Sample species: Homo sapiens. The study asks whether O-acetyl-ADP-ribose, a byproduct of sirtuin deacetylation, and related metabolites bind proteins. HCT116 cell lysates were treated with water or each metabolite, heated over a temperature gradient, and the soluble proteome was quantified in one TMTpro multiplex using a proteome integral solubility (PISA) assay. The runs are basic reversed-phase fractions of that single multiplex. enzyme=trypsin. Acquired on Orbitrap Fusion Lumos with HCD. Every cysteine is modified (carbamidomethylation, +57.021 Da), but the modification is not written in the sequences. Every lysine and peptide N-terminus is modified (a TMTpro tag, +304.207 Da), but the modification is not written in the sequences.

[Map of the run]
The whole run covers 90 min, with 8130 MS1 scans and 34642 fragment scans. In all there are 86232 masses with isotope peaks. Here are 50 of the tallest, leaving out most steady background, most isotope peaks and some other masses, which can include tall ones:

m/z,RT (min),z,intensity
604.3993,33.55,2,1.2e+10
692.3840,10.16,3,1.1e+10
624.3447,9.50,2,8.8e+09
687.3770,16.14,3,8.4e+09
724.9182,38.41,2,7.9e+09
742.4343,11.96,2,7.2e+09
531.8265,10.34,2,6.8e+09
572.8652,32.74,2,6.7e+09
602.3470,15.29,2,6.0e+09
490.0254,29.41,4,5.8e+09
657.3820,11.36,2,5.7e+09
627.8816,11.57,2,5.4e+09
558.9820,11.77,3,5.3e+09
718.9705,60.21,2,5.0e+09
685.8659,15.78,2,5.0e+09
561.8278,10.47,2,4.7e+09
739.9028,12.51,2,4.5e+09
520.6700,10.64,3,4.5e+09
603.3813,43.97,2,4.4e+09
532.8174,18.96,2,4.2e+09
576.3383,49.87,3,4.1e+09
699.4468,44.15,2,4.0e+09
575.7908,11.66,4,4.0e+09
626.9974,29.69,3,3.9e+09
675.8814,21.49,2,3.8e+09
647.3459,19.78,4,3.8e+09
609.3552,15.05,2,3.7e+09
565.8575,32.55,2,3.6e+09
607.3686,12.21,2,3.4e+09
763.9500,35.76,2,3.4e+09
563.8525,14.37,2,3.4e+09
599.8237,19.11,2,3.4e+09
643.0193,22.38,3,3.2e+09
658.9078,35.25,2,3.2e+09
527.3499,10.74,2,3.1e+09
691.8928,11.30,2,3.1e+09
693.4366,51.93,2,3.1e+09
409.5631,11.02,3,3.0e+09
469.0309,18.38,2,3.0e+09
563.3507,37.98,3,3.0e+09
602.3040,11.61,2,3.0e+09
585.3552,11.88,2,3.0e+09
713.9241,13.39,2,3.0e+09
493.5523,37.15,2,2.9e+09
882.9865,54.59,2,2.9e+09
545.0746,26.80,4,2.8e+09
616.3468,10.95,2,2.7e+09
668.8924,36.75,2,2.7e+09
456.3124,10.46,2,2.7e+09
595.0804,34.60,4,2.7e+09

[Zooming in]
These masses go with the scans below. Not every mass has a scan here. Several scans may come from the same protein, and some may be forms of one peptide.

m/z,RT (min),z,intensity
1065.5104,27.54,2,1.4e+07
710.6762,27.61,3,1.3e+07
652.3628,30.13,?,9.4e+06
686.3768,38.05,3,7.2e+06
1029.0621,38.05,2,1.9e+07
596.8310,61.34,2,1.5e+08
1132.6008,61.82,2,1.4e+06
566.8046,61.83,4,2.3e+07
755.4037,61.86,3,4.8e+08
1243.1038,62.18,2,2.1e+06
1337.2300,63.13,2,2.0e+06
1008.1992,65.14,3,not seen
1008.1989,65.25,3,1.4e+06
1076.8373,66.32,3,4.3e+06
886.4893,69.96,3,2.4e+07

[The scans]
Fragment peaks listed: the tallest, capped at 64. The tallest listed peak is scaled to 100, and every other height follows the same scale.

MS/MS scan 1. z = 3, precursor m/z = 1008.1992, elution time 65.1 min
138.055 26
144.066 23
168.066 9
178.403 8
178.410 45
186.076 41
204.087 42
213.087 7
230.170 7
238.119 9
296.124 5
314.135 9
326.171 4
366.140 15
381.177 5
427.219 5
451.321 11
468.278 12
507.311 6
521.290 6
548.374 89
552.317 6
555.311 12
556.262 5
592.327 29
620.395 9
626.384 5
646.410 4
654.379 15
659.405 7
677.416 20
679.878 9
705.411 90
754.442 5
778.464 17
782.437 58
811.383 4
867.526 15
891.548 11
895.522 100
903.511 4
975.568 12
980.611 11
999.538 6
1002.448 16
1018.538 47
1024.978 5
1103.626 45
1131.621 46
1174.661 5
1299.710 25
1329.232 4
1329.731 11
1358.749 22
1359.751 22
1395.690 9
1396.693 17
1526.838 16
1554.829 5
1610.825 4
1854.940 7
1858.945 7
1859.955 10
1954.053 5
Best hit: SEALPTDLPAPSAPDLTEPK + O-linked sugar of composition HexNAc1Hex1 (+365.132 Da) (site open)
Certainty: high
Protein: Glucosidase 2 subunit beta (PRKCSH, P14314)
Fragment matches: 138.055: HexNAc fragment, 144.066: HexNAc fragment, 168.066: HexNAc-2H2O, 186.076: HexNAc-H2O, 204.087: HexNAc, 213.087: int(PD), 296.124: int(PTD-H2O), 314.135: int(PTD), 326.171: int(DLP), 366.140: HexHexNAc, 427.219: int(LPTD), 451.321: y1, 521.290: b2, 548.374: y2, 552.317: y7^2, 556.262: int(PDLTE), 592.327: b3, 659.405: y3-H2O, 677.416: y3, 679.878: y10^2, 705.411: b4, 778.464: y4, 891.548: y5, 903.511: b6, 1018.538: b7, 1103.626: y7, 1131.621: b8, 1174.661: y8, 1299.710: b10, 1329.232: Y0^2, 1329.731: Y0^2 iso1, 1358.749: y10, 1359.751: y10 iso1, 1526.838: y12, 1554.829: b13

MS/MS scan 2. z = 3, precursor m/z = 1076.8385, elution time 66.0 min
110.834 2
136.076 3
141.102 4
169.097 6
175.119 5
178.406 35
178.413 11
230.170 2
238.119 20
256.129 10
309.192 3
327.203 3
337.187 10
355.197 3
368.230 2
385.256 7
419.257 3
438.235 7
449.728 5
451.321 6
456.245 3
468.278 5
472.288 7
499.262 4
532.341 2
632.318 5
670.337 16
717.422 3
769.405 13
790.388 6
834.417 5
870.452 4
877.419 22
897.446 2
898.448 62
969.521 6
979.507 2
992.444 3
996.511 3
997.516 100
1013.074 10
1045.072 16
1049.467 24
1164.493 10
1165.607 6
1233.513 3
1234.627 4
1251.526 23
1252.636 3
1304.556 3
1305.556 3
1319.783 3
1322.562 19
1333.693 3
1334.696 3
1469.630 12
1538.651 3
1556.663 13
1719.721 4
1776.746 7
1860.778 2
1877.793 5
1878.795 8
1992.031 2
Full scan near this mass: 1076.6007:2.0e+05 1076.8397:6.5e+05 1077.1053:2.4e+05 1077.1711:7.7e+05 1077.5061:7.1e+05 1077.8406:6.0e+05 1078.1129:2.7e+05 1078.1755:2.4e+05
Best hit: YSDVEVPASVTGYSFASDGDSGTCSPLR
Certainty: very high
Protein: Alpha-adducin (ADD1, P35611)
Fragment matches: 136.076: immonium Y, 141.102: int(PA-CO), 169.097: int(PA), 175.119: y1, 238.119: int(PAS-H2O), 256.129: int(PAS), 355.197: int(VPAS), 368.230: y3-NH3, 385.256: y3, 456.245: int(PASVT), 468.278: b1, 472.288: y4, 632.318: y5, 670.337: b3, 769.405: b4, 790.388: y7, 870.452: a5, 877.419: y8, 898.448: b5, 969.521: a6, 979.507: b6-H2O, 992.444: y9, 997.516: b6, 1049.467: y10, 1164.493: y11, 1165.607: b8, 1233.513: y12-H2O, 1234.627: b9-H2O, 1251.526: y12, 1252.636: b9, 1304.556: y13-H2O, 1305.556: y13-H2O iso1, 1322.562: y13, 1333.693: b10-H2O, 1334.696: b10-H2O iso1, 1469.630: y14, 1538.651: y15-H2O, 1556.663: y15, 1719.721: y16, 1776.746: y17, 1860.778: y18-NH3, 1877.793: y18, 1878.795: y18 iso1

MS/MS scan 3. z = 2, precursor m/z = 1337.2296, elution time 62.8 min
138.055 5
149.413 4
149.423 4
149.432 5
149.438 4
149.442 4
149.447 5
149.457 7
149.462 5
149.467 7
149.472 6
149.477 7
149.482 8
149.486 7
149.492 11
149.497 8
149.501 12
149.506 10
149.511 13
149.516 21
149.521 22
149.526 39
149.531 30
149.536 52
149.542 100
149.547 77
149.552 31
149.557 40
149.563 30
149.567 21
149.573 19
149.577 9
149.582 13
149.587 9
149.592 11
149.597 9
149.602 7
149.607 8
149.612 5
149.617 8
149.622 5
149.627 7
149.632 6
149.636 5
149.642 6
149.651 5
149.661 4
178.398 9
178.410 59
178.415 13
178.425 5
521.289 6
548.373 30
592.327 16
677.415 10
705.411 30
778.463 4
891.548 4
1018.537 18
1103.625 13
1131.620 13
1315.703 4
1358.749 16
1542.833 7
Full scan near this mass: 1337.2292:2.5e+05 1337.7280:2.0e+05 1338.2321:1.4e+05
Best hit: SEALPTDLP(ox)APSAPDLTEPK
Certainty: moderate
Protein: Glucosidase 2 subunit beta (PRKCSH, P14314), if the peptide is right
Fragment matches: 521.289: b2, 548.373: y2, 592.327: b3, 677.415: y3, 705.411: b4, 778.463: y4, 891.548: y5, 1018.537: b7, 1103.625: y7, 1131.620: b8, 1315.703: b10, 1358.749: y10, 1542.833: y12

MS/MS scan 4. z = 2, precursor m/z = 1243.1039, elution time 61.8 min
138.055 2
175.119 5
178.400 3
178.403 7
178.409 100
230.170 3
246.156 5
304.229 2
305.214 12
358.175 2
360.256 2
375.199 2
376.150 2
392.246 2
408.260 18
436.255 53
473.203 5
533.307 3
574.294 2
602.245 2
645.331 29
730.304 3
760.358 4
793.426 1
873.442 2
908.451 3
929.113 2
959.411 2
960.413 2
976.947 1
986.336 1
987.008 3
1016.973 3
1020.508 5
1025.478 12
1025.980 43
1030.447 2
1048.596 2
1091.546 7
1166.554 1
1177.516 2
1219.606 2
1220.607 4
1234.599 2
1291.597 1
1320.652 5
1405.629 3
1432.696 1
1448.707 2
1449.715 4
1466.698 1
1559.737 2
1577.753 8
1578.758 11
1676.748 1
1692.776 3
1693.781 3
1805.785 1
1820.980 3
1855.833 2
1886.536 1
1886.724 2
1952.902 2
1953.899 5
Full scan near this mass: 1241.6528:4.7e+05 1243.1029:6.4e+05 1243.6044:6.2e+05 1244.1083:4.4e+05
Best hit: MPPYDEQTQAFIDAAQEAR
Certainty: very high
Protein: Glucosidase 2 subunit beta (PRKCSH, P14314)
Fragment matches: 175.119: y1, 246.156: y2, 305.214: tag ion, 358.175: y3-NH3, 375.199: y3, 376.150: int(PYD), 408.260: a1, 436.255: b1, 473.203: int(PPYD), 533.307: b2, 574.294: y5, 602.245: int(PPYDE), 645.331: y6, 730.304: int(PPYDEQ), 760.358: y7, 793.426: b4, 873.442: y8, 908.451: b5, 976.947: y17^2, 1016.973: y18-NH3^2, 1020.508: y9, 1025.478: y18^2, 1091.546: y10, 1219.606: y11, 1234.599: p-NH3^2, 1320.652: y12, 1448.707: y13, 1559.737: y14-H2O, 1577.753: y14, 1578.758: y14 iso1, 1692.776: y15, 1693.781: y15 iso1, 1855.833: y16, 1952.902: y17

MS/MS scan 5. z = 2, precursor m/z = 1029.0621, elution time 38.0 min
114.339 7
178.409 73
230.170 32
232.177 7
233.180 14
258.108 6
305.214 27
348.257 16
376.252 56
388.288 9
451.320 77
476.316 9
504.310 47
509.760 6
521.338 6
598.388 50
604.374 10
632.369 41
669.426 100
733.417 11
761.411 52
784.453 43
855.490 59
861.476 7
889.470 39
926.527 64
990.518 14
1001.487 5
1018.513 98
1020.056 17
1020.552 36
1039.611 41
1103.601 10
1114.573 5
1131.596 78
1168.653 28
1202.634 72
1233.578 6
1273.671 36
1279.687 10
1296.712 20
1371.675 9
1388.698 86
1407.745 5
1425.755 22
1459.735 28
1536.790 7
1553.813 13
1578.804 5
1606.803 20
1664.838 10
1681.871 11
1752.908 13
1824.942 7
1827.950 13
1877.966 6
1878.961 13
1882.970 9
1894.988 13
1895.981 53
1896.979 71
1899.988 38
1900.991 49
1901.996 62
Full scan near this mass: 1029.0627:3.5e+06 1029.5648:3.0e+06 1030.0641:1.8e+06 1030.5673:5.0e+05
Best hit: AQQEQELAADAFK
Certainty: very high
Protein: Glucosidase 2 subunit beta (PRKCSH, P14314)
Fragment matches: 258.108: int(QE), 305.214: tag ion, 348.257: a1, 376.252: b1, 451.320: y1, 476.316: a2, 504.310: b2, 598.388: y2, 604.374: a3, 632.369: b3, 669.426: y3, 733.417: a4, 761.411: b4, 784.453: y4, 855.490: y5, 861.476: a5, 889.470: b5, 926.527: y6, 990.518: a6, 1001.487: b6-NH3, 1018.513: b6, 1020.056: p-H2O^2, 1020.552: p-NH3^2, 1039.611: y7, 1103.601: a7, 1114.573: b7-NH3, 1131.596: b7, 1168.653: y8, 1202.634: b8, 1273.671: b9, 1279.687: y9-NH3, 1296.712: y9, 1371.675: b10-NH3, 1388.698: b10, 1407.745: y10-H2O, 1425.755: y10, 1459.735: b11, 1536.790: y11-NH3, 1553.813: y11, 1578.804: a12, 1606.803: b12, 1664.838: y12-NH3, 1681.871: y12

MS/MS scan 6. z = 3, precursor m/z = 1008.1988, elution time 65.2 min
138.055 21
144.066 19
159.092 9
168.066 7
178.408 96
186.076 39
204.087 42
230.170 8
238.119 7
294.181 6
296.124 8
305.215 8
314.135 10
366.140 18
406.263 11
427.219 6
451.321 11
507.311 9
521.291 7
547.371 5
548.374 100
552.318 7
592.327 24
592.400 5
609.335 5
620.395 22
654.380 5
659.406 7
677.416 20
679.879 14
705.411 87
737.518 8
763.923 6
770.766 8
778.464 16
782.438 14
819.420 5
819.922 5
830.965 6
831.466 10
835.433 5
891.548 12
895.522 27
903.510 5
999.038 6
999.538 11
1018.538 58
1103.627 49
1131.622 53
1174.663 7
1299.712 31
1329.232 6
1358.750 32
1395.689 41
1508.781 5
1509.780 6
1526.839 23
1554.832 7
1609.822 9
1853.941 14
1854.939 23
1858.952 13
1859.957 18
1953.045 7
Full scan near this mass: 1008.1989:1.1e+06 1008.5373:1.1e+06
Best hit: SEALPTDLPAPSAPDLTEPK, carrying O-linked sugar of composition HexNAc1Hex1 (+365.132 Da) at an undetermined site
Certainty: high
Protein: Glucosidase 2 subunit beta (PRKCSH, P14314)
Fragment matches: 138.055: HexNAc fragment, 144.066: HexNAc fragment, 168.066: HexNAc-2H2O, 186.076: HexNAc-H2O, 204.087: HexNAc, 296.124: int(PTD-H2O), 305.215: tag ion, 314.135: int(PTD), 366.140: HexHexNAc, 427.219: int(LPTD), 451.321: y1, 521.291: b2, 548.374: y2, 552.318: y7^2, 592.327: b3, 659.406: y3-H2O, 677.416: y3, 679.879: y10^2, 705.411: b4, 763.923: y12^2, 778.464: y4, 891.548: y5, 903.510: b6, 1018.538: b7, 1103.627: y7, 1131.622: b8, 1174.663: y8, 1299.712: b10, 1329.232: Y0^2, 1358.750: y10, 1526.839: y12, 1554.832: b13, 1953.045: y16

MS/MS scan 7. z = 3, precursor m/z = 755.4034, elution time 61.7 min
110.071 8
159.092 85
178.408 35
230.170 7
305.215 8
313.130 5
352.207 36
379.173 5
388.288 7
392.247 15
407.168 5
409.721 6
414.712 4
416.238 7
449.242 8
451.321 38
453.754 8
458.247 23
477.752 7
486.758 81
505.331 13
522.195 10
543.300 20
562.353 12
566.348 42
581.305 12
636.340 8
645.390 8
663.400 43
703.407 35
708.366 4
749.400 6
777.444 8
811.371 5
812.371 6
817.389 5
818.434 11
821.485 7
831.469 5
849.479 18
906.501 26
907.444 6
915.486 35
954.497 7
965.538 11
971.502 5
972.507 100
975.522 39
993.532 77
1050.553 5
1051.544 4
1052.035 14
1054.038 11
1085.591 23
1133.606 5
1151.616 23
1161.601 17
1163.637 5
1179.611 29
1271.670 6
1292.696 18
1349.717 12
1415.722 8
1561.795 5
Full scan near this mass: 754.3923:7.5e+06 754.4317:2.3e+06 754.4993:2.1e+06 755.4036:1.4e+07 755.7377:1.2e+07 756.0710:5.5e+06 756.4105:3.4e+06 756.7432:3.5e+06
Best hit: SLGTWGSWIGPDHDK
Certainty: very high
Protein: Glucosidase 2 subunit beta (PRKCSH, P14314)
Fragment matches: 110.071: immonium H, 159.092: immonium W, 305.215: tag ion, 352.207: y3^2, 392.247: b1, 407.168: int(GPDH), 409.721: y4^2, 449.242: y5-H2O^2, 451.321: y1, 458.247: y5^2, 477.752: y6-H2O^2, 486.758: y6^2, 505.331: b2, 543.300: y7^2, 562.353: b3, 566.348: y2, 636.340: y8^2, 645.390: b4-H2O, 663.400: b4, 703.407: y3, 708.366: y10^2, 749.400: p-H2O^3, 818.434: y4, 821.485: a5, 831.469: b5-H2O, 849.479: b5, 906.501: b6, 907.444: b14^2, 915.486: y5, 954.497: y6-H2O, 965.538: a7, 972.507: y6, 975.522: b7-H2O, 993.532: b7, 1085.591: y7, 1151.616: a8, 1161.601: b8-H2O, 1179.611: b8, 1271.670: y8, 1292.696: b9, 1349.717: b10, 1415.722: y10, 1561.795: b12

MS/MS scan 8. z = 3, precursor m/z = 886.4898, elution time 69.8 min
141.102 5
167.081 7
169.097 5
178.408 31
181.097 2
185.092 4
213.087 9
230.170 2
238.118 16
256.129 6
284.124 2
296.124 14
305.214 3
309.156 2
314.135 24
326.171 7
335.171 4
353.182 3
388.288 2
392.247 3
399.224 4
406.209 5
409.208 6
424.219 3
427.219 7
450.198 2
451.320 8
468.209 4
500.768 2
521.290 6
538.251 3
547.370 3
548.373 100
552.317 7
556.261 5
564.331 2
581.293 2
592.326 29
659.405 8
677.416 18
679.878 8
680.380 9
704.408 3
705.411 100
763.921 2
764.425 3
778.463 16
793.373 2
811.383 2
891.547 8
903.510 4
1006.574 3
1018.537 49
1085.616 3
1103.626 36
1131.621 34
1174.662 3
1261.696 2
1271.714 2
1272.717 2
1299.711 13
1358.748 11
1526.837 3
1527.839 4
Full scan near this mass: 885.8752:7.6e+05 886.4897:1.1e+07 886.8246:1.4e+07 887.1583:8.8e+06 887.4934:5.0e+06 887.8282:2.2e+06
Best hit: SEALPTDLPAPSAPDLTEPK
Certainty: very high
Protein: Glucosidase 2 subunit beta (PRKCSH, P14314)
Fragment matches: 141.102: int(PA-CO), 167.081: int(PS-H2O), 169.097: int(PA), 185.092: int(PS), 213.087: int(PD), 238.118: int(APS-H2O), 256.129: int(APS), 284.124: int(APD), 296.124: int(PTD-H2O), 305.214: tag ion, 314.135: int(PTD), 326.171: int(DLP), 353.182: int(PAPS), 392.247: b1, 424.219: int(PAPSA), 427.219: int(LPTD), 451.320: y1, 468.209: int(PSAPD), 521.290: b2, 548.373: y2, 552.317: y7^2, 556.261: int(PDLTE), 564.331: a3, 581.293: int(PSAPDL), 592.326: b3, 659.405: y3-H2O, 677.416: y3, 679.878: y10^2, 680.380: y10^2 iso1, 705.411: b4, 763.921: y12^2, 764.425: y12^2 iso1, 778.463: y4, 891.547: y5, 903.510: b6, 1006.574: y6, 1018.537: b7, 1085.616: y7-H2O, 1103.626: y7, 1131.621: b8, 1174.662: y8, 1261.696: y9, 1271.714: a10, 1272.717: a10 iso1, 1299.711: b10, 1358.748: y10, 1526.837: y12, 1527.839: y12 iso1

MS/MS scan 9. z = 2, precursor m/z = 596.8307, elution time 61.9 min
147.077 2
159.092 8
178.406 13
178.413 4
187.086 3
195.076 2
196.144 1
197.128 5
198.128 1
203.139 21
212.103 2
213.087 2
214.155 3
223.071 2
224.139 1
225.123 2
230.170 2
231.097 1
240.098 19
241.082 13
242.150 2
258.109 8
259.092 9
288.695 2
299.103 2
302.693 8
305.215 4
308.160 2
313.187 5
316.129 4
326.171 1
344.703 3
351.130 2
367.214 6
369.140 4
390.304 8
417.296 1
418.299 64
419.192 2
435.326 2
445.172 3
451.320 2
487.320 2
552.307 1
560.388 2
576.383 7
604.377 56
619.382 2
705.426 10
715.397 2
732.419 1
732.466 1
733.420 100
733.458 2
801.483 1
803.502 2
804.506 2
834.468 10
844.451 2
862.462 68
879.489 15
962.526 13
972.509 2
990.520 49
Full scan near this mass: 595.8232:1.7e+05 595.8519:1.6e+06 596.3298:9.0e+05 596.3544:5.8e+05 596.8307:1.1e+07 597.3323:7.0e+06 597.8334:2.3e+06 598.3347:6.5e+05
Best hit: LWEEQLA
Certainty: high
Protein: Glucosidase 2 subunit beta (PRKCSH, P14314)
Fragment matches: 159.092: immonium W, 203.139: y2, 214.155: int(QL-CO), 231.097: int(EE-CO), 240.098: int(EQ-H2O), 241.082: int(EE-H2O), 242.150: int(QL), 258.109: int(EQ), 259.092: int(EE), 305.215: tag ion, 313.187: y3-H2O, 316.129: int(WE), 390.304: a1, 418.299: b1, 445.172: int(WEE), 576.383: a2, 604.377: b2, 705.426: a3, 733.420: b3, 834.468: a4, 844.451: b4-H2O, 862.462: b4, 962.526: a5, 972.509: b5-H2O, 990.520: b5

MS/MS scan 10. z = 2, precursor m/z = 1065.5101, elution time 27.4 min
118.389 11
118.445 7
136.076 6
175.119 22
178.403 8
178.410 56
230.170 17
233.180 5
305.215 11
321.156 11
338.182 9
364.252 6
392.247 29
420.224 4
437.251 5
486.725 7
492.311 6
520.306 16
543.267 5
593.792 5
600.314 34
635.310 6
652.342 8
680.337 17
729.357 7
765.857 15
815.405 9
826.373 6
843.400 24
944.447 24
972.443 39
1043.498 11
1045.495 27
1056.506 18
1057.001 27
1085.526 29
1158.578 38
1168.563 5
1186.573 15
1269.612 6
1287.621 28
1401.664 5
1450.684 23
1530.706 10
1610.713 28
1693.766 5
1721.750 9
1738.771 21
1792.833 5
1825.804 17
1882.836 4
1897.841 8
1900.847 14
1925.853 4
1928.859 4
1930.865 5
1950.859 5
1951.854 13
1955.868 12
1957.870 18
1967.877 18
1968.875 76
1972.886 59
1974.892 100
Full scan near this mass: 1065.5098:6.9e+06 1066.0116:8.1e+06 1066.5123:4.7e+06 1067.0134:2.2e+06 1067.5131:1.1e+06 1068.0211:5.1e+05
Best hit: SQCYELTTNEYVYR
Certainty: very high
Protein: Glucosidase 2 subunit beta (PRKCSH, P14314)
Fragment matches: 136.076: immonium Y, 175.119: y1, 305.215: tag ion, 321.156: y2-NH3, 338.182: y2, 364.252: a1, 392.247: b1, 420.224: y3-NH3, 437.251: y3, 492.311: a2, 520.306: b2, 600.314: y4, 635.310: y10-H2O^2, 652.342: a3, 680.337: b3, 729.357: y5, 815.405: a4, 826.373: b4-NH3, 843.400: b4, 944.447: y7, 972.443: b5, 1045.495: y8, 1056.506: p-H2O^2, 1057.001: p-NH3^2, 1085.526: b6, 1158.578: y9, 1168.563: b7-H2O, 1186.573: b7, 1269.612: b8-H2O, 1287.621: b8, 1401.664: b9, 1450.684: y11, 1530.706: b10, 1610.713: y12, 1693.766: b11, 1721.750: y13-NH3, 1738.771: y13, 1792.833: b12

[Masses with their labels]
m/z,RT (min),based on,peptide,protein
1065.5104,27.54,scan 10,SQCYELTTNEYVYR,PRKCSH
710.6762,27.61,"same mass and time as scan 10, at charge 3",SQCYELTTNEYVYR,PRKCSH
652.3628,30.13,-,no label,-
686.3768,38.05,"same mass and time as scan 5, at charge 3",AQQEQELAADAFK,PRKCSH
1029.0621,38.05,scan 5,AQQEQELAADAFK,PRKCSH
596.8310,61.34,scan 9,LWEEQLA,PRKCSH
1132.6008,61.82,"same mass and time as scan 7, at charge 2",SLGTWGSWIGPDHDK,PRKCSH
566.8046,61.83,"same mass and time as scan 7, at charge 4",SLGTWGSWIGPDHDK,PRKCSH
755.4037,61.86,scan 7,SLGTWGSWIGPDHDK,PRKCSH
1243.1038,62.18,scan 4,MPPYDEQTQAFIDAAQEAR,PRKCSH
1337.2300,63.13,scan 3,SEALPTDLP(ox)APSAPDLTEPK (uncertain),"PRKCSH, if the peptide is right"
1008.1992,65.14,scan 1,"SEALPTDLPAPSAPDLTEPK and O-linked sugar of composition HexNAc1Hex1 (+365.132 Da), position not fixed by the fragments",PRKCSH
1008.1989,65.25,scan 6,SEALPTDLPAPSAPDLTEPK with O-linked sugar of composition HexNAc1Hex1 (+365.132 Da) (unlocalised),PRKCSH
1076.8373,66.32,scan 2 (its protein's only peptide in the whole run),YSDVEVPASVTGYSFASDGDSGTCSPLR,ADD1 (rests on one peptide)
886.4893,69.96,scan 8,SEALPTDLPAPSAPDLTEPK,PRKCSH

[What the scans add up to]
- Scans 1, 4, 5, 6, 7, 8, 9 and 10: 6 peptides of Glucosidase 2 subunit beta (PRKCSH, P14314). These scans cover residues 197-203, 207-219, 282-301, 356-374, 413-426 and 445-459 of its 528 residues. Scan 3 may belong here too.